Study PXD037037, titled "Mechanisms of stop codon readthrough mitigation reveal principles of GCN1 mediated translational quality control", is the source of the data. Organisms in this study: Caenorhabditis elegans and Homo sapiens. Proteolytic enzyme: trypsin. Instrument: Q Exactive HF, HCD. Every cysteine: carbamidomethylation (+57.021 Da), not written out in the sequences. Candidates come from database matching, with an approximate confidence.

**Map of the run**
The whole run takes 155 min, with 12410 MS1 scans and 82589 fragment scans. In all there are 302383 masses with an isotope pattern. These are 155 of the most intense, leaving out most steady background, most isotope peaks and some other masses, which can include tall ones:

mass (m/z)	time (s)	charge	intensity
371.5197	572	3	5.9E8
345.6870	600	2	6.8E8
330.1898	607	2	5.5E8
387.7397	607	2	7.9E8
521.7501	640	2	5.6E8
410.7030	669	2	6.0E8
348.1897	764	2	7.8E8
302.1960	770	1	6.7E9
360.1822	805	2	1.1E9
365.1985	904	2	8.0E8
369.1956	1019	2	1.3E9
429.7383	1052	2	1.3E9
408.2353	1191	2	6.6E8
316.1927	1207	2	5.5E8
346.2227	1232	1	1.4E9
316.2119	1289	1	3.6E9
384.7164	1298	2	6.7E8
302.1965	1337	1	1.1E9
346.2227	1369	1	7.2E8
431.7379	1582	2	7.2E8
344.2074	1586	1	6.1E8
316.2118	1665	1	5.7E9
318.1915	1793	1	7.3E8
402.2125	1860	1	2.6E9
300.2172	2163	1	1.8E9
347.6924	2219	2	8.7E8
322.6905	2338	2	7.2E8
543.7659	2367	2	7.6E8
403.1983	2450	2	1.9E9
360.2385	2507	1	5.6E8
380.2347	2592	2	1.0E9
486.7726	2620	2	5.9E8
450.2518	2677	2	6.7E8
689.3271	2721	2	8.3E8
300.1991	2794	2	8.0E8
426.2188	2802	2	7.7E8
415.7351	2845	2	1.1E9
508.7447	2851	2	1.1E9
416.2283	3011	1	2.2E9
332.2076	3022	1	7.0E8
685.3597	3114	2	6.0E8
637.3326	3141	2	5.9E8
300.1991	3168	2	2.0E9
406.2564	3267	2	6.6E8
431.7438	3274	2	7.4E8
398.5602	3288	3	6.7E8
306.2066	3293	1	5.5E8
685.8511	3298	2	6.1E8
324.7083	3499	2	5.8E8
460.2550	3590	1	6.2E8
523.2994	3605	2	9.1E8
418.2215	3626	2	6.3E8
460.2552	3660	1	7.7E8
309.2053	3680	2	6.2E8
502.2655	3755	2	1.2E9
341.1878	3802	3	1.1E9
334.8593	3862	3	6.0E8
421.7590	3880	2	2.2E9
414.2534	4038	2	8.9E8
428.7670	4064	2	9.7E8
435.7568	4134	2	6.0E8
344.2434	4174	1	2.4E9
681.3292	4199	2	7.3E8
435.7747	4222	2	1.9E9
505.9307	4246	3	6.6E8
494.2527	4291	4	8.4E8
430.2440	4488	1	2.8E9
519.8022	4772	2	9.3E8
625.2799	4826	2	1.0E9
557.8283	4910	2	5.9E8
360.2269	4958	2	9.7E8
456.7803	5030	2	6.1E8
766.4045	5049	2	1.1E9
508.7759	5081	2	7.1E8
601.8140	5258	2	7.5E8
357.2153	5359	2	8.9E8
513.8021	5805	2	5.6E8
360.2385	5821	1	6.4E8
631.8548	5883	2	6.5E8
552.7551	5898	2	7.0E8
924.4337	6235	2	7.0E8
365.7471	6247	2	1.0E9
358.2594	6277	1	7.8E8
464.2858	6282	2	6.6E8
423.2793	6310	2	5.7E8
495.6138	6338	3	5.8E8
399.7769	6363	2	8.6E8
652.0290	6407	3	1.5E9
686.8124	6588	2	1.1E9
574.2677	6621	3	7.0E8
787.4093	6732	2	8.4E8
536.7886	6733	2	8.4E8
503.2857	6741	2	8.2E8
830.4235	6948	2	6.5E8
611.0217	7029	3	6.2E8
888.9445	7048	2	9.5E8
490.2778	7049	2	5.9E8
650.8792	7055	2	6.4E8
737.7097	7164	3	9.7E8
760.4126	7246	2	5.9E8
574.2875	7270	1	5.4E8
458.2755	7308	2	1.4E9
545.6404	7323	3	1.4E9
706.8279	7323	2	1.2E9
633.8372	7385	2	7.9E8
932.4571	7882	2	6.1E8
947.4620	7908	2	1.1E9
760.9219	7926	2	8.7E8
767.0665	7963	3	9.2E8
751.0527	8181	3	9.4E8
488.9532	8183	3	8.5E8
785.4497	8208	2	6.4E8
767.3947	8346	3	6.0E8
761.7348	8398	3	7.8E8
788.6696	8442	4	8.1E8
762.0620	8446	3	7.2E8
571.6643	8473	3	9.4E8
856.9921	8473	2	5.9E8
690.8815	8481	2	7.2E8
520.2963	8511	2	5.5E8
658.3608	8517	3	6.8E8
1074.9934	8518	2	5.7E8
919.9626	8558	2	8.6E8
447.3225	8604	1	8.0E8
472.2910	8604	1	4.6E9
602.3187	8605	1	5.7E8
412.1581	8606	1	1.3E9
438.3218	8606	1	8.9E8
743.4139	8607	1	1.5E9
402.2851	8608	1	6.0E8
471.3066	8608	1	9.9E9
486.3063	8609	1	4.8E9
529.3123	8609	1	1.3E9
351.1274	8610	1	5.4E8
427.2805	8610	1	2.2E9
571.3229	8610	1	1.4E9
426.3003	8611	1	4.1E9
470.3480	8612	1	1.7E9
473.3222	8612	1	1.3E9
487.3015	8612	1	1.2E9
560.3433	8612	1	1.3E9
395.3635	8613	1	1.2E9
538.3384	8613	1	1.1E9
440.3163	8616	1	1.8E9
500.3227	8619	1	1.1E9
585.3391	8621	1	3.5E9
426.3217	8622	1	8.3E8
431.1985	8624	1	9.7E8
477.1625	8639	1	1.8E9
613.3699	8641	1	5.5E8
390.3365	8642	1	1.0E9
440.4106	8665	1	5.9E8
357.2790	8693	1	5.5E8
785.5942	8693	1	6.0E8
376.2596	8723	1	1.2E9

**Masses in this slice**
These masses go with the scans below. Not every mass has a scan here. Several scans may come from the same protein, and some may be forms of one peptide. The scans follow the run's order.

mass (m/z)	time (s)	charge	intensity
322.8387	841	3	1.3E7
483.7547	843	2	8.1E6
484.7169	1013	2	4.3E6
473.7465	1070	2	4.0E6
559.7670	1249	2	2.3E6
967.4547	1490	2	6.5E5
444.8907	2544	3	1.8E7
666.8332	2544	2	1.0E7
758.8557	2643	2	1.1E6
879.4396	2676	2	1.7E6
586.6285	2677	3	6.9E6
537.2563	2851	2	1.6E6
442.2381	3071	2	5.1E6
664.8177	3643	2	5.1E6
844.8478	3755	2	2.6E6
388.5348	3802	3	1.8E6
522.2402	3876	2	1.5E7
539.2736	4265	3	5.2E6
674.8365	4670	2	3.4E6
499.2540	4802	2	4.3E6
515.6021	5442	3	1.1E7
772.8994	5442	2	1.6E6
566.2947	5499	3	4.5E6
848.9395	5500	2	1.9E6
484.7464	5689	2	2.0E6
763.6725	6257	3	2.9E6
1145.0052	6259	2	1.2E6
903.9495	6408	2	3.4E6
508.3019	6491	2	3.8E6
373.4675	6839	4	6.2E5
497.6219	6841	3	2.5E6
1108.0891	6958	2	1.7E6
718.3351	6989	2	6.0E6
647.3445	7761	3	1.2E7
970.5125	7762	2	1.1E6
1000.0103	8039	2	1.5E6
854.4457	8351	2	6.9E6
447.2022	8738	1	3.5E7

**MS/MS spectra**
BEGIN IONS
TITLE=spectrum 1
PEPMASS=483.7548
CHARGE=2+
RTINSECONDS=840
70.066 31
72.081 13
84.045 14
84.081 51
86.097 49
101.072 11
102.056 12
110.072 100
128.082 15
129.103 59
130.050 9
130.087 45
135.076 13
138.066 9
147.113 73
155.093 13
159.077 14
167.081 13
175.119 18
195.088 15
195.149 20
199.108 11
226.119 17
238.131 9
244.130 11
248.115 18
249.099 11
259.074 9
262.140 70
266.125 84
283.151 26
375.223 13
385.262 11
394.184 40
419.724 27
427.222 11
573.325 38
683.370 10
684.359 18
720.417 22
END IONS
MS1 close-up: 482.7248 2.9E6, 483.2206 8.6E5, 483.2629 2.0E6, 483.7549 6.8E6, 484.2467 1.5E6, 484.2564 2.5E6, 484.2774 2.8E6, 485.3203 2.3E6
Candidates, best first:
1. AGHQPTIDK | confident, 99%
Protein: Puromycin-sensitive aminopeptidase (pam-1, Q4TT88)
Explained peaks: 70.066 = P immonium; 84.045 = Q-NH3 immonium; 84.081 = K-NH3 immonium; 86.097 = L/I immonium; 101.072 = a2; 110.072 = H immonium; 129.103 = y1-H2O; 130.087 = y1-NH3; 147.113 = y1; 195.088 = int GH; 199.108 = int PT; 226.119 = int QP; 238.131 = a3; 244.130 = y2-H2O; 248.115 = b3-H2O; 262.140 = y2; 266.125 = b3; 375.223 = y3; 394.184 = b4; 419.724 = y7 2+; 427.222 = int PTID; 573.325 = y5; 683.370 = y6-H2O; 684.359 = y6-NH3

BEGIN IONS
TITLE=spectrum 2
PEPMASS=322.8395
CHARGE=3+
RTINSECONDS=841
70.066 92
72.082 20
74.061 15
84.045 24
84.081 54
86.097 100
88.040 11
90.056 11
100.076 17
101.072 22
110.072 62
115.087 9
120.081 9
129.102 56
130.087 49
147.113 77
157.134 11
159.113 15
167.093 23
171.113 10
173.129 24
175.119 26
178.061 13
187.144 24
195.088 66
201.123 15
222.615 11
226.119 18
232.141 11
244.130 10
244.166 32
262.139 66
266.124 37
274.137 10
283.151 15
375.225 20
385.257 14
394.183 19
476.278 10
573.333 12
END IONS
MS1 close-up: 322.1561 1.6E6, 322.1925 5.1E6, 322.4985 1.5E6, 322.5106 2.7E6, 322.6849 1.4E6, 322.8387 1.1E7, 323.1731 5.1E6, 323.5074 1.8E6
The same neutral mass as scan 1, in a different charge state and at about the same time. Shared peaks include scan 1's b3, b4, y1, y2, y3 and y5.
Candidates, best first:
1. AGHQPTIDK | confident, 99%
Protein: Puromycin-sensitive aminopeptidase (pam-1, Q4TT88)
Explained peaks: 70.066 = P immonium; 74.061 = y1 2+; 84.045 = Q-NH3 immonium; 84.081 = K-NH3 immonium; 86.097 = L/I immonium; 88.040 = D immonium; 101.072 = a2; 110.072 = H immonium; 129.102 = y1-H2O; 130.087 = y1-NH3; 147.113 = y1; 167.093 = int GH-CO; 195.088 = int GH; 226.119 = int QP; 244.130 = y2-H2O; 262.139 = y2; 266.124 = b3; 375.225 = y3; 394.183 = b4; 476.278 = y4; 573.333 = y5

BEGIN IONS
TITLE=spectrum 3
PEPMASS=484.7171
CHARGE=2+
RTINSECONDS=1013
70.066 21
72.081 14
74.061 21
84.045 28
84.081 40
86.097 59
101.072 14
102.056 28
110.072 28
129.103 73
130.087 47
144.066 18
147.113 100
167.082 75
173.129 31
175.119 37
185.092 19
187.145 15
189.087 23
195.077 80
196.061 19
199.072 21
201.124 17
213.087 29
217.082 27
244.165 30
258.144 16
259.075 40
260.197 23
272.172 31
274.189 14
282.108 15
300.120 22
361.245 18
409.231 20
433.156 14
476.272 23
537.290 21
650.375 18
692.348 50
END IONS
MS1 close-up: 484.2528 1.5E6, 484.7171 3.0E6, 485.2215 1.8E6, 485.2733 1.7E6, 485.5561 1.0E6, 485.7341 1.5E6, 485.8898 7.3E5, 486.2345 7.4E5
Candidates, best first:
1. EM[+15.9949]SEDTLK | confident, 99%
Protein: Puromycin-sensitive aminopeptidase (pam-1, Q4TT88)
Explained peaks: 74.061 = T immonium; 84.045 = E-H2O immonium; 84.081 = K-NH3 immonium; 86.097 = L/I immonium; 102.056 = a1; 129.103 = y1-H2O; 130.087 = y1-NH3; 147.113 = y1; 213.087 = b2-CH4SO; 259.075 = b2-H2O; 260.197 = y2; 300.120 = b3-CH4SO; 361.245 = y3; 433.156 = int SEDT; 476.272 = y4; 692.348 = y6

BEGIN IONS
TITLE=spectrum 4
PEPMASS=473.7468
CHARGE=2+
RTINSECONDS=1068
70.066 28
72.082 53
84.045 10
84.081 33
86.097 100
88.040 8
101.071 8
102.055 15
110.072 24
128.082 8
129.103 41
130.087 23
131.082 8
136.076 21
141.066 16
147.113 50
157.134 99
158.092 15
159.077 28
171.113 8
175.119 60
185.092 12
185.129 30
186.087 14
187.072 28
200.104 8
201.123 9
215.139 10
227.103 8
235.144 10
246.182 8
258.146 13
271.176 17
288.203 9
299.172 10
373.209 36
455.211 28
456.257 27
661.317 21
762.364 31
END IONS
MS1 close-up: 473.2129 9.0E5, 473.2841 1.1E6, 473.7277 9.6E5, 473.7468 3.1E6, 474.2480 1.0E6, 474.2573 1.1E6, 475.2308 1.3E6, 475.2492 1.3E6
Candidates, best first:
1. ALSSTNPEK | probable, 90%
Protein: DNA primase small subunit (pri-1, P34471)
Explained peaks: 70.066 = P immonium; 84.045 = E-H2O immonium; 84.081 = K-NH3 immonium; 86.097 = L/I immonium; 102.055 = E immonium; 129.103 = y1-H2O; 130.087 = y1-NH3; 147.113 = y1; 157.134 = a2; 185.129 = b2; 201.123 = int LS; 227.103 = int PE; 258.146 = y2-H2O; 373.209 = y3; 762.364 = y7

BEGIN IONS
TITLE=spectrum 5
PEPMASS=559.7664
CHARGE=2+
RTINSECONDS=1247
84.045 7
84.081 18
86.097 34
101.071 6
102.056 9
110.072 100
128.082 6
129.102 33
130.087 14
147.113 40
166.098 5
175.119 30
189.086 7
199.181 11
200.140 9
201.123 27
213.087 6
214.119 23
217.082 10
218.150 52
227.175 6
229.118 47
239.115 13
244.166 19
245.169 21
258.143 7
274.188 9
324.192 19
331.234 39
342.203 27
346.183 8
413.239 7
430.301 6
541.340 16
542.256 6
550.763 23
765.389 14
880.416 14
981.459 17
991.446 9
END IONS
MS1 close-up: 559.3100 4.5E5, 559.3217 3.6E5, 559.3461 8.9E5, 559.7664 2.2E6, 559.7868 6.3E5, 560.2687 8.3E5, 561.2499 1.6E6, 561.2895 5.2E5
Candidates, best first:
1. HTDYQAVER | confident, 98%
Protein: DNA primase small subunit (pri-1, P34471)
Explained peaks: 84.045 = E-H2O immonium; 101.071 = Q immonium; 102.056 = E immonium; 110.072 = H immonium; 175.119 = y1; 239.115 = b2; 550.763 = prec-H2O 2+; 765.389 = y6; 880.416 = y7; 981.459 = y8

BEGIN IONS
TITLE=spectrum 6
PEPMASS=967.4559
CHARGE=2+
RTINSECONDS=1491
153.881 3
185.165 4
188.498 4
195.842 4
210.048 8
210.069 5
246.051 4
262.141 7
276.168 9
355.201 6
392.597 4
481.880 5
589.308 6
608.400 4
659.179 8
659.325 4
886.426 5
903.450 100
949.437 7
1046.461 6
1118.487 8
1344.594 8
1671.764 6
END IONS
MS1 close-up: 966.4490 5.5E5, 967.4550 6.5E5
Candidates, best first:
1. KPEPHPEPNVSGGSEEDK picked at isotope +1 | possible, 60%
Protein: Microtubule-associated protein homolog maph-1.1 (maph-1.1, P91859), if the peptide is right
Explained peaks: 262.141 = y2; 355.201 = b3; 589.308 = b5; 1118.487 = y11; 1344.594 = y13; 1671.764 = b16

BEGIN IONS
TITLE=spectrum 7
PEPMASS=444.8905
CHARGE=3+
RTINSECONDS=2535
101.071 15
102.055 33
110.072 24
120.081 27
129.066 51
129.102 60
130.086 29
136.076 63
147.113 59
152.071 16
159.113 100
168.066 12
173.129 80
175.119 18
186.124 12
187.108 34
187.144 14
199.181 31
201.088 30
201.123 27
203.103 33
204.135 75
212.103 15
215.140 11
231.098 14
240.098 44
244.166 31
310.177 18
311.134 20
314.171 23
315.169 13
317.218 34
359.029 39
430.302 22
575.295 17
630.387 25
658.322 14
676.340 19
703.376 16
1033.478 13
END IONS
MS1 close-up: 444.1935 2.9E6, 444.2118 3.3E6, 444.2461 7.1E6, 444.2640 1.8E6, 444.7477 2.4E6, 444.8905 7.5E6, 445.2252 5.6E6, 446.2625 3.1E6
Candidates, best first:
1. VSIDNQTGSHFK | probable, 90%
Protein: Up-regulated in Daf-2 domain-containing protein (pud-1.2, G5EET8)
Explained peaks: 101.071 = Q immonium; 110.072 = H immonium; 120.081 = F immonium; 129.102 = y1-H2O; 130.086 = y1-NH3; 147.113 = y1; 159.113 = a2; 187.108 = b2; 575.295 = y5; 676.340 = y6; 1033.478 = y9

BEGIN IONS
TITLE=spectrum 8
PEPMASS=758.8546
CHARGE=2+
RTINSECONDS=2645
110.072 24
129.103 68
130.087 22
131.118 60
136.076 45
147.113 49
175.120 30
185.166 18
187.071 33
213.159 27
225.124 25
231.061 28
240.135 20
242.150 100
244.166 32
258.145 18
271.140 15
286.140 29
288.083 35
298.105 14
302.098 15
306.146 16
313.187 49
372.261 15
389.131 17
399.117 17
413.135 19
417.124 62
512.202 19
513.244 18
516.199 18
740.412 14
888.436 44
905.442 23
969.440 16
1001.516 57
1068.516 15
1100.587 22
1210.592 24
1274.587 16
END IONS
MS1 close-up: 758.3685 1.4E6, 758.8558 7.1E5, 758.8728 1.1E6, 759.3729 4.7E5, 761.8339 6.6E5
Candidates, best first:
1. DDGEVIEEEEKPK | confident, 99%
Protein: RRM domain-containing protein (rbd-1, Q9XU67)
Explained peaks: 129.103 = y1-H2O; 130.087 = y1-NH3; 147.113 = y1; 231.061 = b2; 244.166 = y2; 286.140 = int GEV; 288.083 = b3; 302.098 = int DGE; 372.261 = y3; 389.131 = a4; 399.117 = b4-H2O; 417.124 = b4; 516.199 = b5; 888.436 = y7; 1001.516 = y8; 1100.587 = y9

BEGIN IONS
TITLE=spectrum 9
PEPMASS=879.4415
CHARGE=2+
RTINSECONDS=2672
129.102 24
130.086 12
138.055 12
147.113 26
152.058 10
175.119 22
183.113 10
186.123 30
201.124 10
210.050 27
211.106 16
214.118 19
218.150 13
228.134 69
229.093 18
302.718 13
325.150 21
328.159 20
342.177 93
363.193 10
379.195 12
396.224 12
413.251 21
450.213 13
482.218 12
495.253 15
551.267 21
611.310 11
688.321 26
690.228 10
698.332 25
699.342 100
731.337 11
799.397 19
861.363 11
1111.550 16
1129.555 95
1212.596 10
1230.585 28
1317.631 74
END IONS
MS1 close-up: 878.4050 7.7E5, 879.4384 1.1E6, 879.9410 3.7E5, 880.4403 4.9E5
Candidates, best first:
1. LNNVSTPSGSLHTSESK | confident, 99%
Protein: Casein kinase I gamma (csnk-1, Q8WQ99)
Explained peaks: 129.102 = y1-H2O; 130.086 = y1-NH3; 147.113 = y1; 183.113 = int SL-H2O; 186.123 = int NV-CO; 201.124 = int SL; 211.106 = b2-NH3; 214.118 = int NV; 228.134 = b2; 229.093 = int NN; 325.150 = b3-NH3; 328.159 = int NNV; 342.177 = b3; 363.193 = y3; 450.213 = y4; 551.267 = y5; 611.310 = b6-H2O; 688.321 = y6; 1111.550 = y11-H2O; 1129.555 = y11; 1212.596 = y12-H2O; 1230.585 = y12; 1317.631 = y13

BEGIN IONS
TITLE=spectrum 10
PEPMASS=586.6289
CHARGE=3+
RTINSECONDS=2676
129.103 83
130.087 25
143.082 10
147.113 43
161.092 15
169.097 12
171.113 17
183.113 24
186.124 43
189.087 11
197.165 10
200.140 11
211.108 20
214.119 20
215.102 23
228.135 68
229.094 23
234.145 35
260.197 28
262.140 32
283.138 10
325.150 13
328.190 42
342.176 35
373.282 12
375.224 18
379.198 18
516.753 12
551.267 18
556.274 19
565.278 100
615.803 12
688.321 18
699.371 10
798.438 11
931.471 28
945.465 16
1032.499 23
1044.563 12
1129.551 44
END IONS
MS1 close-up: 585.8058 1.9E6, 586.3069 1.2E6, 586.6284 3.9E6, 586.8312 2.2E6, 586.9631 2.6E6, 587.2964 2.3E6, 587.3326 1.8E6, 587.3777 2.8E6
The same neutral mass as scan 9, at another charge and at about the same time. Recurring here: scan 9's b2, b3, y1, y5, y6 and y11.
Candidates, best first:
1. LNNVSTPSGSLHTSESK | confident, 99%
Protein: Casein kinase I gamma (csnk-1, Q8WQ99)
Explained peaks: 129.103 = y1-H2O; 130.087 = y1-NH3; 147.113 = y1; 161.092 = int ST-CO; 186.124 = int NV-CO; 189.087 = int ST; 200.140 = a2; 211.108 = b2-NH3; 214.119 = int NV; 228.135 = b2; 229.094 = int NN; 234.145 = y2; 325.150 = b3-NH3; 342.176 = b3; 516.753 = y10 2+; 551.267 = y5; 556.274 = y11-H2O 2+; 565.278 = y11 2+; 615.803 = y12 2+; 688.321 = y6; 945.465 = y9; 1032.499 = y10; 1129.551 = y11
Probably co-isolated: KIENDVVIDK, charge 2, m/z 586.83; its peaks: 262.140 = y2; 375.224 = y3; 699.371 = b6; 798.438 = b7; 931.471 = y8; 1044.563 = y9

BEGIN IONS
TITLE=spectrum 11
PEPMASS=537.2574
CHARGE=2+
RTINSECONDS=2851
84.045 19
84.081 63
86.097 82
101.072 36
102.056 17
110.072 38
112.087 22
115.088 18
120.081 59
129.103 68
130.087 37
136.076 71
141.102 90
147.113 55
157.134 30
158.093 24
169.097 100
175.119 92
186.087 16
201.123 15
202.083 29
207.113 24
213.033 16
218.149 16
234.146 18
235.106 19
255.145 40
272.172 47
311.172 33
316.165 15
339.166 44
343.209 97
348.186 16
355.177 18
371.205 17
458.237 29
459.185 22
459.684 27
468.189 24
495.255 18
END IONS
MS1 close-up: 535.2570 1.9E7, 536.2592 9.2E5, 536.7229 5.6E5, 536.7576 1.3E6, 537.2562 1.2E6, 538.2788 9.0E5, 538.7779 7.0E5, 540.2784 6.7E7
Candidates, best first:
1. SNQTFFNSK picked at isotope +1 | likely, 75%
Protein: RRM domain-containing protein (rbd-1, Q9XU67), if the peptide is right
Explained peaks: 84.045 = Q-NH3 immonium; 84.081 = K-NH3 immonium; 101.072 = Q immonium; 120.081 = F immonium; 129.103 = y1-H2O; 130.087 = y1-NH3; 147.113 = y1; 202.083 = b2; 234.146 = y2; 348.186 = y3; 495.255 = y4

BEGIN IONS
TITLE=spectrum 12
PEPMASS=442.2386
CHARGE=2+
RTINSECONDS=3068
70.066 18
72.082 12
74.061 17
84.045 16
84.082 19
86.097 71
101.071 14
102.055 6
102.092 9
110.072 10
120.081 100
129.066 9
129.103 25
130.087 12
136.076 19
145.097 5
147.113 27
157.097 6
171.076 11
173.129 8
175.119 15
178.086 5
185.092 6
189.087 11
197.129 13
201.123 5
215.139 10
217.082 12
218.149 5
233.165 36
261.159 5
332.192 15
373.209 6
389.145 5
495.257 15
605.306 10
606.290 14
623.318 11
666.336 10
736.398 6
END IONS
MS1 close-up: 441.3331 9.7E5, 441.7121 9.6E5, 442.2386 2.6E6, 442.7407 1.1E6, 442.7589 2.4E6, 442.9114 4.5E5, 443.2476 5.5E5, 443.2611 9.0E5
Candidates, best first:
1. FLQYGGAK | confident, 99%
Protein: VWFA domain-containing protein (CELE_H43E16.1, Q9N5K0)
Explained peaks: 84.045 = Q-NH3 immonium; 84.082 = K-NH3 immonium; 86.097 = L/I immonium; 101.071 = Q immonium; 120.081 = F immonium; 129.066 = int GA; 129.103 = y1-H2O; 130.087 = y1-NH3; 136.076 = Y immonium; 147.113 = y1; 201.123 = y2-NH3; 218.149 = y2; 233.165 = a2; 261.159 = b2; 332.192 = y4; 495.257 = y5; 606.290 = y6-NH3; 623.318 = y6; 736.398 = y7

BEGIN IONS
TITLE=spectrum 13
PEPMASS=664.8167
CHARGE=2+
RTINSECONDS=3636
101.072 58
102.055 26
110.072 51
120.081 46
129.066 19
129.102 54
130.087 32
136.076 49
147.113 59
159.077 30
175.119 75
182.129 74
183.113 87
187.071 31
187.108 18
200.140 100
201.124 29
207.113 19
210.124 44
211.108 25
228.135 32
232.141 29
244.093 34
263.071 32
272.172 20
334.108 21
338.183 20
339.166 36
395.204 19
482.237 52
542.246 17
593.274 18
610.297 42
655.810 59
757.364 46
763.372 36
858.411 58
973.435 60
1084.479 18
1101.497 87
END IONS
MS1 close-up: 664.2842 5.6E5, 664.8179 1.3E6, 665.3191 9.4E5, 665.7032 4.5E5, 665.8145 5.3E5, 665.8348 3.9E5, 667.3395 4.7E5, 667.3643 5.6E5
Candidates, best first:
1. QVQDTFQSYGR | confident, 99%
Protein: Protein YIPF (CELE_Y53C12A.3, O18212)
Explained peaks: 101.072 = a1; 120.081 = F immonium; 136.076 = Y immonium; 175.119 = y1; 200.140 = a2; 210.124 = b2-H2O; 211.108 = b2-NH3; 228.135 = b2; 232.141 = y2; 244.093 = int QD; 338.183 = b3-H2O; 339.166 = b3-NH3; 395.204 = y3; 482.237 = y4; 542.246 = y9-H2O 2+; 593.274 = y5-NH3; 610.297 = y5; 655.810 = prec-H2O 2+; 757.364 = y6; 858.411 = y7; 973.435 = y8; 1084.479 = y9-NH3; 1101.497 = y9

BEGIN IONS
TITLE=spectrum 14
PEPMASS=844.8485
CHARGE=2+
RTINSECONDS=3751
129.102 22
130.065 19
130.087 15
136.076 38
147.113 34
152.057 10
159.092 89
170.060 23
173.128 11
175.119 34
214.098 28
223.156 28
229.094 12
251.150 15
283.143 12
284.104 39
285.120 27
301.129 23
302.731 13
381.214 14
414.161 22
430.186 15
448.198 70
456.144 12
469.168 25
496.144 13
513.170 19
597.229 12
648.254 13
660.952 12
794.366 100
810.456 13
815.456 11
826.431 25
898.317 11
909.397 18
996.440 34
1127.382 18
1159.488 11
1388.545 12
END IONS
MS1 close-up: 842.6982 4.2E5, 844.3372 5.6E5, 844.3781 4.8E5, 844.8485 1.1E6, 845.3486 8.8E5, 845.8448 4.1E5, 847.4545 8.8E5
Candidates, best first:
1. WNNDYSDPNSDAYK | confident, 99%
Protein: VWFA domain-containing protein (CELE_H43E16.1, Q9N5K0)
Explained peaks: 129.102 = y1-H2O; 130.087 = y1-NH3; 136.076 = Y immonium; 147.113 = y1; 159.092 = W immonium; 229.094 = int NN; 284.104 = b2-NH3; 301.129 = b2; 381.214 = y3; 414.161 = int SDPN; 513.170 = b4-NH3; 794.366 = y7; 909.397 = y8; 996.440 = y9; 1159.488 = y10; 1388.545 = y12

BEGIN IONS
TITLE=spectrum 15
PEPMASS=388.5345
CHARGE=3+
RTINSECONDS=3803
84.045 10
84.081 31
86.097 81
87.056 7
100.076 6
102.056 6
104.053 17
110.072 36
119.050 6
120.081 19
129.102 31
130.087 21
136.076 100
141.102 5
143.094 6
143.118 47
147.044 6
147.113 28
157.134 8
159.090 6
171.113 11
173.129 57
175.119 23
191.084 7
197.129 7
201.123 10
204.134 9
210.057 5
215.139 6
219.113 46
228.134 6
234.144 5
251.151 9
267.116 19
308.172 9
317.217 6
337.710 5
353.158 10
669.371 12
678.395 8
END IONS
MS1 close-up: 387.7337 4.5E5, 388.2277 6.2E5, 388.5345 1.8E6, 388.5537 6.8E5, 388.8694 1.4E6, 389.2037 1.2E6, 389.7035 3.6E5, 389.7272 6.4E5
Candidates, best first:
1. YMSINTHLGK | probable, 90%
Protein: Casein kinase I gamma (csnk-1, Q8WQ99) (or a close relative)
Explained peaks: 84.081 = K-NH3 immonium; 86.097 = L/I immonium; 87.056 = N immonium; 104.053 = M immonium; 110.072 = H immonium; 129.102 = y1-H2O; 130.087 = y1-NH3; 136.076 = Y immonium; 143.118 = int LG-CO; 147.113 = y1; 171.113 = int LG; 173.129 = int SI-CO; 201.123 = int SI; 204.134 = y2; 228.134 = int IN; 251.151 = int HL; 267.116 = a2; 308.172 = int HLG; 317.217 = y3; 353.158 = int NTH; 669.371 = y6

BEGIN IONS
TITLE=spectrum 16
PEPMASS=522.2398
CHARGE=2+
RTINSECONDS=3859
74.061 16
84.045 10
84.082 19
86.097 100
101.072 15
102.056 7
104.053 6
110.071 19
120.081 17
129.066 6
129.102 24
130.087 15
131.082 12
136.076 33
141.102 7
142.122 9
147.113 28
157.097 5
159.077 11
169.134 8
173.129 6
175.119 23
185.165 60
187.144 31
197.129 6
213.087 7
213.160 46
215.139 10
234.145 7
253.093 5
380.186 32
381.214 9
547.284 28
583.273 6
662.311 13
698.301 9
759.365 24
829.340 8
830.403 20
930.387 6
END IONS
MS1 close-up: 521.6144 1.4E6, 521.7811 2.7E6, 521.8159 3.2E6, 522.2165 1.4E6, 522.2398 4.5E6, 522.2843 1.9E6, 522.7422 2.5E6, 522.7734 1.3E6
Candidates, best first:
1. LTMDSDFSK | confident, 99%
Protein: Acyl carrier protein (ndab-1, Q9U241)
Explained peaks: 74.061 = T immonium; 84.082 = K-NH3 immonium; 86.097 = L/I immonium; 104.053 = M immonium; 120.081 = F immonium; 129.102 = y1-H2O; 130.087 = y1-NH3; 147.113 = y1; 187.144 = a2; 197.129 = b2-H2O; 215.139 = b2; 234.145 = y2; 381.214 = y3; 583.273 = y5; 698.301 = y6; 829.340 = y7; 930.387 = y8
Probably co-isolated: IVAPDGLSDR, charge 2, m/z 521.78; its peaks: 175.119 = y1; 213.160 = b2; 547.284 = y5; 662.311 = y6; 759.365 = y7; 830.403 = y8

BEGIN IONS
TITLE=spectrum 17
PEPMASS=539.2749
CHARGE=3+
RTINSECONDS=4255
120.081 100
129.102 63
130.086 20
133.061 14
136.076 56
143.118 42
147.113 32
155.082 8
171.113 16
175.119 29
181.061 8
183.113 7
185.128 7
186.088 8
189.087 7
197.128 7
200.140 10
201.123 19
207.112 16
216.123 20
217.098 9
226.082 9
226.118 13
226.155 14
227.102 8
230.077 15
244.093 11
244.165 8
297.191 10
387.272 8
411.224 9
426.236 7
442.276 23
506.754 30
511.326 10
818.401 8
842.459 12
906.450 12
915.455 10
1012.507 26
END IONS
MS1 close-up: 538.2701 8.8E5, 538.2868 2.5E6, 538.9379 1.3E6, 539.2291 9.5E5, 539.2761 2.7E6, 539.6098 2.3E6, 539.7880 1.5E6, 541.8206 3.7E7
Candidates, best first:
1. FNDVKPPNDSDVIR | probable, 90%
Protein: V-SNARE coiled-coil homology domain-containing protein (vamp-7, Q95XH1)
Explained peaks: 120.081 = F immonium; 175.119 = y1; 387.272 = y3; 506.754 = y9 2+; 818.401 = y7; 915.455 = y8; 1012.507 = y9

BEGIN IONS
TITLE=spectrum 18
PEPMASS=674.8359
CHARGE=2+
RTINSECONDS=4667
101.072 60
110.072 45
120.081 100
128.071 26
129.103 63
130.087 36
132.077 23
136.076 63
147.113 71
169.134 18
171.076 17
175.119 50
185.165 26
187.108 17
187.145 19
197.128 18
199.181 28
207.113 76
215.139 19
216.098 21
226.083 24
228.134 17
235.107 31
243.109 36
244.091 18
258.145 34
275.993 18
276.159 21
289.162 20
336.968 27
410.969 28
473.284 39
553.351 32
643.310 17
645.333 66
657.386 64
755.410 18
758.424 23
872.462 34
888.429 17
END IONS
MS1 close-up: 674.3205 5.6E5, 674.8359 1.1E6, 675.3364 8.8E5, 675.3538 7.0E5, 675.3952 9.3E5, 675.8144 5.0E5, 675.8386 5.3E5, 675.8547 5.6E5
Candidates, best first:
1. SFNQNLGDAINR | confident, 99%
Protein: Serine/threonine-protein phosphatase 6 regulatory subunit (saps-1, B2D6K9)
Explained peaks: 101.072 = Q immonium; 120.081 = F immonium; 175.119 = y1; 207.113 = a2; 235.107 = b2; 244.091 = int GDA; 289.162 = y2; 473.284 = y4; 645.333 = y6; 758.424 = y7; 872.462 = y8

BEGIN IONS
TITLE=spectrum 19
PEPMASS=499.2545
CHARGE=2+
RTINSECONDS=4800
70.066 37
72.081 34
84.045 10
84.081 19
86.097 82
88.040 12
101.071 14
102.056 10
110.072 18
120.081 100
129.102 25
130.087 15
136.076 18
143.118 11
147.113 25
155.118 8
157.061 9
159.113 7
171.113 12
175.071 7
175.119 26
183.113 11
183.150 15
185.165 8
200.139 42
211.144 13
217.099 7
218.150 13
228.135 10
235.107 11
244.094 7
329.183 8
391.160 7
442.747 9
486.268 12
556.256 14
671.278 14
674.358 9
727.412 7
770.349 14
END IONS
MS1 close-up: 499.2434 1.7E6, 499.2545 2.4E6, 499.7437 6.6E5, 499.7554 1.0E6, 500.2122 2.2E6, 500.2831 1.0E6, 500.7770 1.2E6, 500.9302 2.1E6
Candidates, best first:
1. FDQFLEAK | probable, 90%
Protein: RRM domain-containing protein (rbd-1, Q9XU67)
Explained peaks: 84.045 = E-H2O immonium; 84.081 = K-NH3 immonium; 86.097 = L/I immonium; 88.040 = D immonium; 101.071 = Q immonium; 102.056 = E immonium; 120.081 = F immonium; 129.102 = y1-H2O; 130.087 = y1-NH3; 147.113 = y1; 200.139 = y2-H2O; 218.150 = y2; 235.107 = a2; 329.183 = y3-H2O; 391.160 = b3

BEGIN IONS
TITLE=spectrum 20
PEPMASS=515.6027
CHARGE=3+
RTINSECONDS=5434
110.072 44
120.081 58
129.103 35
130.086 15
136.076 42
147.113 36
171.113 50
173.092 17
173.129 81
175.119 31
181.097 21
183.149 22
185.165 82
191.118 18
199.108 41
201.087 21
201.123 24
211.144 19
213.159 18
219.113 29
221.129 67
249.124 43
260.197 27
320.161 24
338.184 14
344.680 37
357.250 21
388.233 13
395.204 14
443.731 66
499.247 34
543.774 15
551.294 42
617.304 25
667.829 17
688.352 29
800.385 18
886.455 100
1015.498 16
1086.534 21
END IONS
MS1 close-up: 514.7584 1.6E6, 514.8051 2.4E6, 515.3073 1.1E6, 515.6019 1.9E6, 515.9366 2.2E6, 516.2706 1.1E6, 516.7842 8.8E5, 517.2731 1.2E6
Candidates, best first:
1. LPTFAEPTHYNVR | confident, 99%
Protein: Puromycin-sensitive aminopeptidase (pam-1, Q4TT88)
Explained peaks: 110.072 = H immonium; 120.081 = F immonium; 136.076 = Y immonium; 171.113 = int PT-CO; 173.092 = int AE-CO; 175.119 = y1; 181.097 = int PT-H2O; 183.149 = a2; 191.118 = int FA-CO; 199.108 = int PT; 201.087 = int AE; 211.144 = b2; 219.113 = int FA; 221.129 = int TF-CO; 249.124 = int TF; 320.161 = int TFA; 344.680 = y5 2+; 388.233 = y3; 395.204 = y6 2+; 443.731 = y7 2+; 499.247 = y8-H2O 2+; 543.774 = y9 2+; 551.294 = y4; 617.304 = y10 2+; 667.829 = y11 2+; 688.352 = y5; 886.455 = y7; 1015.498 = y8; 1086.534 = y9

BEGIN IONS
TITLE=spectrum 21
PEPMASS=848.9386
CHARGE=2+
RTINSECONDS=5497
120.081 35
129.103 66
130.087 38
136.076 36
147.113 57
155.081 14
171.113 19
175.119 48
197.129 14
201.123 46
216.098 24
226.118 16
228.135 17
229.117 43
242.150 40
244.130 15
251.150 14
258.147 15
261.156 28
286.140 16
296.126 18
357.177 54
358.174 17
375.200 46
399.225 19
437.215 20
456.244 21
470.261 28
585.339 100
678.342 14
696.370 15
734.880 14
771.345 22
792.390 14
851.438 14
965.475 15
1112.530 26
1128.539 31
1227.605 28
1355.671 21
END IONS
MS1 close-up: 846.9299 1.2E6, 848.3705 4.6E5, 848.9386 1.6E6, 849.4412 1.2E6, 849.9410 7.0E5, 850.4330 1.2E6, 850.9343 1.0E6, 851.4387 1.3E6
Candidates, best first:
1. LDIGAVYNHEPINNK | confident, 99%
Protein: DNA primase small subunit (pri-1, P34471)
Explained peaks: 129.103 = y1-H2O; 130.087 = y1-NH3; 136.076 = Y immonium; 147.113 = y1; 171.113 = int IG; 201.123 = a2; 228.135 = int IN; 229.117 = b2; 242.150 = int IGA; 244.130 = y2-NH3; 261.156 = y2; 286.140 = int DIG; 357.177 = int DIGA; 358.174 = y3-NH3; 375.200 = y3; 399.225 = b4; 470.261 = b5; 585.339 = y5; 678.342 = y12 2+; 696.370 = y6-H2O; 734.880 = y13 2+; 792.390 = y14 2+; 851.438 = y7; 965.475 = y8; 1112.530 = b10; 1128.539 = y9; 1227.605 = y10; 1355.671 = y12

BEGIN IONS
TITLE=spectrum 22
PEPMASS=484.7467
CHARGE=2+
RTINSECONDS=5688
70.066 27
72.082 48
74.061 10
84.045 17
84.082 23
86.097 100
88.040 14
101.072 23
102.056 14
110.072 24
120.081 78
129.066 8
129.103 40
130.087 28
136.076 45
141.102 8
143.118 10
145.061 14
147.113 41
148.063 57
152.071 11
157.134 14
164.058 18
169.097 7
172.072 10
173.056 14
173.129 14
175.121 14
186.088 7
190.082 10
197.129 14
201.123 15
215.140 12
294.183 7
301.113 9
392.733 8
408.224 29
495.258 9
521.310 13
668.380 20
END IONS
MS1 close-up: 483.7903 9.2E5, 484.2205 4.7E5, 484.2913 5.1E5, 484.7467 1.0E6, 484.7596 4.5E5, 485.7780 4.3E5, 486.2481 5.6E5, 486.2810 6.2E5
Candidates, best first:
1. DGQFLGGFK | confident, 99%
Protein: RRM domain-containing protein (rbd-1, Q9XU67)
Explained peaks: 84.045 = Q-NH3 immonium; 84.082 = K-NH3 immonium; 86.097 = L/I immonium; 88.040 = a1; 101.072 = Q immonium; 120.081 = F immonium; 129.103 = y1-H2O; 130.087 = y1-NH3; 145.061 = a2; 147.113 = y1; 173.056 = b2; 186.088 = int GQ; 294.183 = y2; 301.113 = b3; 408.224 = y4; 521.310 = y5; 668.380 = y6

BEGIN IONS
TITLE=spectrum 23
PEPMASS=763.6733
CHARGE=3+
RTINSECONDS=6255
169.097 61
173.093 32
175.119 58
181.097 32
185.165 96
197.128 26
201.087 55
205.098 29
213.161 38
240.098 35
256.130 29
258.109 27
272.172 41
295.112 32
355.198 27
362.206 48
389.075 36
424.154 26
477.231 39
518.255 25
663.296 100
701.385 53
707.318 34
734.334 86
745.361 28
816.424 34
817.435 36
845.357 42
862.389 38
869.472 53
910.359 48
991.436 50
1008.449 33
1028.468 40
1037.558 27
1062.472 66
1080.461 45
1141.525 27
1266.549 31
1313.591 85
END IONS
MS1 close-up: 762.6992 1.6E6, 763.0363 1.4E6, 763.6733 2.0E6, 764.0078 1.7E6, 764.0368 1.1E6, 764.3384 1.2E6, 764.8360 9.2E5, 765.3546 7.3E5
Candidates, best first:
1. M[+15.9949]FEQTGAELGFAEQAGEDSQK | confident, 99%
Protein: Puromycin-sensitive aminopeptidase (pam-1, Q4TT88)
Explained peaks: 173.093 = y3-NH3 2+; 240.098 = int GAE-H2O; 258.109 = int GAE; 295.112 = b2; 362.206 = y3; 424.154 = b3; 477.231 = y4; 663.296 = y6; 734.334 = y7; 845.357 = y8-NH3; 862.389 = y8; 910.359 = b8; 991.436 = y9; 1062.472 = y10; 1080.461 = b10; 1266.549 = y12

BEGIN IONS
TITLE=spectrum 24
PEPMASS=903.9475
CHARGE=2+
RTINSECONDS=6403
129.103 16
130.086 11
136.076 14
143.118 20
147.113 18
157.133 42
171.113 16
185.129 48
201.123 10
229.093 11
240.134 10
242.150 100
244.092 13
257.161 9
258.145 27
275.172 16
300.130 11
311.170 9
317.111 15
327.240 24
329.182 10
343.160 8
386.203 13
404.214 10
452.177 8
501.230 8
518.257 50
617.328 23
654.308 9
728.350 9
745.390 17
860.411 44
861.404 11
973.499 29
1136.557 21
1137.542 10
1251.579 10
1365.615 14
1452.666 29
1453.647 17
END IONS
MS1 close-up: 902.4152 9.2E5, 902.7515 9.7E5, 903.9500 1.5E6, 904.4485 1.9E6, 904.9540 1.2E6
Candidates, best first:
1. ALGLSNDYIDQVNEQK | confident, 99%
Protein: Uncharacterized protein ZK643.5 (ZK643.5, P30651)
Explained peaks: 129.103 = y1-H2O; 130.086 = y1-NH3; 136.076 = Y immonium; 143.118 = int LG-CO; 147.113 = y1; 157.133 = a2; 171.113 = int LG; 185.129 = b2; 201.123 = int LS; 242.150 = b3; 244.092 = int DQ; 257.161 = y2-H2O; 258.145 = y2-NH3; 275.172 = y2; 317.111 = int SND; 343.160 = int DQV; 386.203 = y3-H2O; 404.214 = y3; 501.230 = y4-NH3; 518.257 = y4; 617.328 = y5; 654.308 = b7-NH3; 728.350 = y6-NH3; 745.390 = y6; 860.411 = y7; 973.499 = y8; 1136.557 = y9; 1251.579 = y10; 1365.615 = y11; 1452.666 = y12

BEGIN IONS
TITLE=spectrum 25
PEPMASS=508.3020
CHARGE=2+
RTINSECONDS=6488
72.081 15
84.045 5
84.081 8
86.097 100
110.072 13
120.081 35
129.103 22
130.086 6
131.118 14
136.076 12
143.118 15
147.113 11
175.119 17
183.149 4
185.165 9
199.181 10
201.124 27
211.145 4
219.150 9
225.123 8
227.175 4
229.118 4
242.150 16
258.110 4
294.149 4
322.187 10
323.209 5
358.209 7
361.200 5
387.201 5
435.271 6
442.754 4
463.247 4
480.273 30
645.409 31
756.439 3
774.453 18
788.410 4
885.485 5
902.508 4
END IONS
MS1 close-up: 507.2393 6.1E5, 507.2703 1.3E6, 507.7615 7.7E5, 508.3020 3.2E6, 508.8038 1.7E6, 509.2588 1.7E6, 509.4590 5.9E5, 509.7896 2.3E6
Candidates, best first:
1. IQEPILFR | confident, 99%
Protein: Copper transport protein (CELE_K12C11.7, A4V4W7)
Explained peaks: 84.045 = E-H2O immonium; 86.097 = L/I immonium; 120.081 = F immonium; 175.119 = y1; 183.149 = int PI-CO; 199.181 = int IL-CO; 211.145 = int PI; 225.123 = b2-NH3; 227.175 = int IL; 242.150 = b2; 258.110 = int QE; 322.187 = y2; 323.209 = y5 2+; 435.271 = y3; 442.754 = y7-H2O 2+; 645.409 = y5; 756.439 = y6-H2O; 774.453 = y6; 885.485 = y7-NH3; 902.508 = y7

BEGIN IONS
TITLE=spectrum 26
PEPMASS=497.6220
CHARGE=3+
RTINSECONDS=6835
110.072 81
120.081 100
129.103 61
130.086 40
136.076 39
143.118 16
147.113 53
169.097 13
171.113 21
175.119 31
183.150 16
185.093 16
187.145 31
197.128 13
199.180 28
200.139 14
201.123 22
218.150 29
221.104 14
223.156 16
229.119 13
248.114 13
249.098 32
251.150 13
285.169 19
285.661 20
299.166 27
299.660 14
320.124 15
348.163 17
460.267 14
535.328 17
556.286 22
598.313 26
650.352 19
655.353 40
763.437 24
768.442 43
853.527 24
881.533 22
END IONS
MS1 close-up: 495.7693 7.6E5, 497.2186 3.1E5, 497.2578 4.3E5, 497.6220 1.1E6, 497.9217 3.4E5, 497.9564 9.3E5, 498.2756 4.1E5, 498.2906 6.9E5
Candidates, best first:
1. QHVLHIIDFGLAK | probable, 90%
Protein: Casein kinase I gamma (csnk-1, Q8WQ99)
Explained peaks: 110.072 = H immonium; 120.081 = F immonium; 129.103 = y1-H2O; 130.086 = y1-NH3; 143.118 = int GL-CO; 147.113 = y1; 171.113 = int GL; 200.139 = y2-H2O; 201.123 = y2-NH3; 218.150 = y2; 223.156 = int LH-CO; 229.119 = int ID; 248.114 = b2-H2O; 249.098 = b2-NH3; 251.150 = int LH; 299.166 = b5-H2O 2+; 299.660 = b5-NH3 2+; 320.124 = int DFG; 348.163 = b3-NH3; 460.267 = b4-H2O; 535.328 = y5; 598.313 = b5-NH3; 650.352 = y6; 763.437 = y7

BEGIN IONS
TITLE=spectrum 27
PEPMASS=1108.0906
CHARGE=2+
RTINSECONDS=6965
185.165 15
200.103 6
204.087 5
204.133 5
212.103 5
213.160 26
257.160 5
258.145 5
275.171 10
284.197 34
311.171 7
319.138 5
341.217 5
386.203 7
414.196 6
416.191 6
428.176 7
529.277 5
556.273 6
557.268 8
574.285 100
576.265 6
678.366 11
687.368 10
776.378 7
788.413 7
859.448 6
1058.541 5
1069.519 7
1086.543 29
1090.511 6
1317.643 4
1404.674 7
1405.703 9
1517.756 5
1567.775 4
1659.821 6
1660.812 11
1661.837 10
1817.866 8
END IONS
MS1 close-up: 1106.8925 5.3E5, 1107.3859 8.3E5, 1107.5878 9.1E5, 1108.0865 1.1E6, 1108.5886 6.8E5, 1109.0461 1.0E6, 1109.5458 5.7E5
Candidates, best first:
1. VIAIGN[+0.9840]GAISSTAAQATIPSDQK picked at isotope +1 | probable, 90%
Protein: VWFA domain-containing protein (CELE_H43E16.1, Q9N5K0)
Explained peaks: 185.165 = a2; 200.103 = int AQ; 213.160 = b2; 257.160 = y2-H2O; 258.145 = y2-NH3; 275.171 = y2; 284.197 = b3; 428.176 = int PSDQ; 556.273 = y5-H2O; 557.268 = y5-NH3; 574.285 = y5; 687.368 = y6; 788.413 = y7; 859.448 = y8; 1058.541 = y10; 1317.643 = y13; 1404.674 = y14; 1517.756 = y15; 1817.866 = y19

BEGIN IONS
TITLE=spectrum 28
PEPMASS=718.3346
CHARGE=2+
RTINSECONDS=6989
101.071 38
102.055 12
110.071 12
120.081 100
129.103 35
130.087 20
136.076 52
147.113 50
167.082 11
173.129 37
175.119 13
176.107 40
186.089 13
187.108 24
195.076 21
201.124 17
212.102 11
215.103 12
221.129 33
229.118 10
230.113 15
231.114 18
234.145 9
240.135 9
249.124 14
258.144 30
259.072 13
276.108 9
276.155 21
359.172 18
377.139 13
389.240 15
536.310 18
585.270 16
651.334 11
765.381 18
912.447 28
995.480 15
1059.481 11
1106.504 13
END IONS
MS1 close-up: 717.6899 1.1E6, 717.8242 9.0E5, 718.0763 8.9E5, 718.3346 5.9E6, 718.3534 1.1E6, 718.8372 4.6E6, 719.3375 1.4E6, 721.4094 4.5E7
Candidates, best first:
1. FTQM[+15.9949]FNDFLEK | confident, 99%
Protein: Puromycin-sensitive aminopeptidase (pam-1, Q4TT88)
Explained peaks: 101.071 = Q immonium; 102.055 = E immonium; 120.081 = F immonium; 129.103 = y1-H2O; 130.087 = y1-NH3; 147.113 = y1; 212.102 = int TQ-H2O; 221.129 = a2; 230.113 = int TQ; 231.114 = b2-H2O; 249.124 = b2; 258.144 = y2-H2O; 276.155 = y2; 359.172 = b3-H2O; 389.240 = y3; 536.310 = y4; 585.270 = y9-H2O 2+; 651.334 = y5; 765.381 = y6; 912.447 = y7; 995.480 = y8-CH4SO; 1059.481 = y8

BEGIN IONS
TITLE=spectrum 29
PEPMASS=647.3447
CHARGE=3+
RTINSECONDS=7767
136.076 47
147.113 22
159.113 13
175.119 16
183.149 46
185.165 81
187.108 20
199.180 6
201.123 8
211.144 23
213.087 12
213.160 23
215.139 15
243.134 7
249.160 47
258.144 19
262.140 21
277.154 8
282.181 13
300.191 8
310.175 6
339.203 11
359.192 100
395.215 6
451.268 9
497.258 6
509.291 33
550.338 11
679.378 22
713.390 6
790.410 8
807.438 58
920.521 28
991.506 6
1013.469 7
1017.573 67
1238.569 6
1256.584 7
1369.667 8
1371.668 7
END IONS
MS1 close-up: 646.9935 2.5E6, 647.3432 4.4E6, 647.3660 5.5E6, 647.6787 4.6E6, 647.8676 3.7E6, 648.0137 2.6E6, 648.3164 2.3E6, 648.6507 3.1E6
Candidates, best first:
1. VISVAVGEGHGDFSLIPDK | probable, 90%
Protein: VWFA domain-containing protein (CELE_H43E16.1, Q9N5K0)
Explained peaks: 147.113 = y1; 185.165 = a2; 213.160 = b2; 258.144 = int SVA; 262.140 = y2; 282.181 = b3-H2O; 300.191 = b3; 359.192 = y3; 991.506 = y9
Probably co-isolated: LYPLQEVYIR, charge 2, m/z 647.37; its peaks: 175.119 = y1; 277.154 = b2; 451.268 = y3; 550.338 = y4; 679.378 = y5; 807.438 = y6; 920.521 = y7; 1017.573 = y8

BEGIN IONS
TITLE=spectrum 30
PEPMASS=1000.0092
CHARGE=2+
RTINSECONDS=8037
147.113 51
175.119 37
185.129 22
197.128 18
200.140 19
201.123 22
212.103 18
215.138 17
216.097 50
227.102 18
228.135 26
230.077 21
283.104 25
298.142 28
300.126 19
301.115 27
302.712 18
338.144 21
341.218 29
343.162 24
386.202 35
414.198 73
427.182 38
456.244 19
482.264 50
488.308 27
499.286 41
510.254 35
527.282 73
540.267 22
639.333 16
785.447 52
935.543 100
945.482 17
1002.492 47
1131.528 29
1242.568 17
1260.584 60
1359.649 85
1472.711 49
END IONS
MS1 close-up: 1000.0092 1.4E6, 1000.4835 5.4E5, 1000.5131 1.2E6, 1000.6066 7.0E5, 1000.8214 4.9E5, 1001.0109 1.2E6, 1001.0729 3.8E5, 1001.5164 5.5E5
Candidates, best first:
1. IADNLIVEEGCPAEELVK | confident, 99%
Protein: Serine/threonine-protein phosphatase 6 regulatory subunit (saps-1, B2D6K9)
Explained peaks: 147.113 = y1; 185.129 = b2; 200.140 = int NL-CO; 228.135 = int NL; 230.077 = int DN; 298.142 = int PAE; 301.115 = int ADN; 341.218 = int NLI; 343.162 = int DNL; 386.202 = a4; 414.198 = b4; 427.182 = int PAEE; 456.244 = int DNLI; 488.308 = y4; 499.286 = a5; 510.254 = b5-NH3; 527.282 = b5; 540.267 = int PAEEL; 639.333 = int PAEELV; 785.447 = y7; 945.482 = y8; 1002.492 = y9; 1131.528 = y10; 1242.568 = y11-H2O; 1260.584 = y11; 1359.649 = y12; 1472.711 = y13

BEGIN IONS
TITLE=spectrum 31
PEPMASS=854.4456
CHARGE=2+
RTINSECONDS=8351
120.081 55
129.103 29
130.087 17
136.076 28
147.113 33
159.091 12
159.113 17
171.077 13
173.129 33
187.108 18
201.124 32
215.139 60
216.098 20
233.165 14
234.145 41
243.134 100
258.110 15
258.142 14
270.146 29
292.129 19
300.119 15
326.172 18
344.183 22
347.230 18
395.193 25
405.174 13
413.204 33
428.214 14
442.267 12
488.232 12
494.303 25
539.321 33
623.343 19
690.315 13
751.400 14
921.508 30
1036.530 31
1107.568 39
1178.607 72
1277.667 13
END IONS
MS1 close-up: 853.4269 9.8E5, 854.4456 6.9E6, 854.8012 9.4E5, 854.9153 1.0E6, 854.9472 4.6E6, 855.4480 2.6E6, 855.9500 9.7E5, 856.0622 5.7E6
Candidates, best first:
1. LETSVAADGLQEFISK | confident, 99%
Protein: Microtubule-associated protein homolog maph-1.1 (maph-1.1, P91859)
Explained peaks: 120.081 = F immonium; 129.103 = y1-H2O; 130.087 = y1-NH3; 147.113 = y1; 159.113 = int SV-CO; 173.129 = int IS-CO; 187.108 = int SV; 201.124 = int IS; 215.139 = a2; 234.145 = y2; 243.134 = b2; 258.110 = int QE; 326.172 = b3-H2O; 344.183 = b3; 347.230 = y3; 413.204 = b4-H2O; 428.214 = int GLQE; 494.303 = y4; 623.343 = y5; 751.400 = y6; 921.508 = y8; 1036.530 = y9; 1107.568 = y10; 1178.607 = y11; 1277.667 = y12

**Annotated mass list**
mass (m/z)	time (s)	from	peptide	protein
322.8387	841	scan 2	AGHQPTIDK	pam-1
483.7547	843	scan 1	AGHQPTIDK	pam-1
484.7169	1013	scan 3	EM[+15.9949]SEDTLK	pam-1
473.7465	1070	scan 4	ALSSTNPEK	pri-1
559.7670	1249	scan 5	HTDYQAVER	pri-1
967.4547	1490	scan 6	KPEPHPEPNVSGGSEEDK picked at isotope +1 (uncertain)	maph-1.1, if the peptide is right
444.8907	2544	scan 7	VSIDNQTGSHFK	pud-1.2
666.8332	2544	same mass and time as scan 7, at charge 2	VSIDNQTGSHFK	pud-1.2
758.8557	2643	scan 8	DDGEVIEEEEKPK	rbd-1
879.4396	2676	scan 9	LNNVSTPSGSLHTSESK	csnk-1
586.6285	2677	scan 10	LNNVSTPSGSLHTSESK	csnk-1
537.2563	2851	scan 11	SNQTFFNSK picked at isotope +1 (uncertain)	rbd-1, if the peptide is right
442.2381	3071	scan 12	FLQYGGAK	VWFA domain-containing protein (Q9N5K0)
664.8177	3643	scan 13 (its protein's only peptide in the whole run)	QVQDTFQSYGR	Protein YIPF (O18212) (rests on one peptide)
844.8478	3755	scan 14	WNNDYSDPNSDAYK	VWFA domain-containing protein (Q9N5K0)
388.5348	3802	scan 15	YMSINTHLGK	csnk-1 (or a close relative)
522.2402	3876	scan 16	LTMDSDFSK	ndab-1
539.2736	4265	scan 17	FNDVKPPNDSDVIR	vamp-7
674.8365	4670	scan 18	SFNQNLGDAINR	saps-1
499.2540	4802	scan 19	FDQFLEAK	rbd-1
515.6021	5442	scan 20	LPTFAEPTHYNVR	pam-1
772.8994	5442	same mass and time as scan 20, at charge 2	LPTFAEPTHYNVR	pam-1
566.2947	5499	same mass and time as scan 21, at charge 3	LDIGAVYNHEPINNK	pri-1
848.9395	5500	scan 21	LDIGAVYNHEPINNK	pri-1
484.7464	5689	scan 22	DGQFLGGFK	rbd-1
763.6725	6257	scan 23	M[+15.9949]FEQTGAELGFAEQAGEDSQK	pam-1
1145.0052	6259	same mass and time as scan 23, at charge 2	M[+15.9949]FEQTGAELGFAEQAGEDSQK	pam-1
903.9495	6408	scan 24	ALGLSNDYIDQVNEQK	ZK643.5
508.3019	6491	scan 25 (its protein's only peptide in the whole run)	IQEPILFR	Copper transport protein (A4V4W7) (rests on one peptide)
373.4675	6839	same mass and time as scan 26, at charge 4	QHVLHIIDFGLAK	csnk-1
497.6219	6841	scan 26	QHVLHIIDFGLAK	csnk-1
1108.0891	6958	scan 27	VIAIGN[+0.9840]GAISSTAAQATIPSDQK picked at isotope +1	VWFA domain-containing protein (Q9N5K0)
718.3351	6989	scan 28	FTQM[+15.9949]FNDFLEK	pam-1
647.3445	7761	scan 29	VISVAVGEGHGDFSLIPDK	VWFA domain-containing protein (Q9N5K0)
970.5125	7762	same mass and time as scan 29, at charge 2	VISVAVGEGHGDFSLIPDK	VWFA domain-containing protein (Q9N5K0)
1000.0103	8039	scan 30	IADNLIVEEGCPAEELVK	saps-1
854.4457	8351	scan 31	LETSVAADGLQEFISK	maph-1.1
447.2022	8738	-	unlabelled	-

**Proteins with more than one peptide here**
- Scans 1, 2, 3, 20, 23 and 28: 5 peptides of Puromycin-sensitive aminopeptidase (pam-1, Q4TT88). These scans cover residues 80-92, 692-699, 708-728 and 742-761 of its 948 residues.
- Scans 4, 5 and 21: 3 peptides of DNA primase small subunit (pri-1, P34471). These scans cover residues 68-91 and 93-101 of its 410 residues.
- Scans 8, 19 and 22: 3 peptides of RRM domain-containing protein (rbd-1, Q9XU67). These scans cover residues 132-139, 230-238 and 606-618 of its 872 residues. Scan 11 may belong here too.
- Scans 9, 10, 15 and 26: 3 peptides of Casein kinase I gamma (csnk-1, Q8WQ99). These scans cover residues 163-175, 200-209 and 315-331 of its 407 residues. 1 of the peptides could also come from a close relative.
- Scans 12, 14, 27 and 29: 4 peptides of VWFA domain-containing protein (CELE_H43E16.1, Q9N5K0). These scans cover residues 69-82, 136-158, 1079-1086 and 1158-1176 of its 1203 residues.
- Scans 18 and 30: 2 peptides of Serine/threonine-protein phosphatase 6 regulatory subunit (saps-1, B2D6K9). These scans cover residues 251-268 and 467-478 of its 778 residues.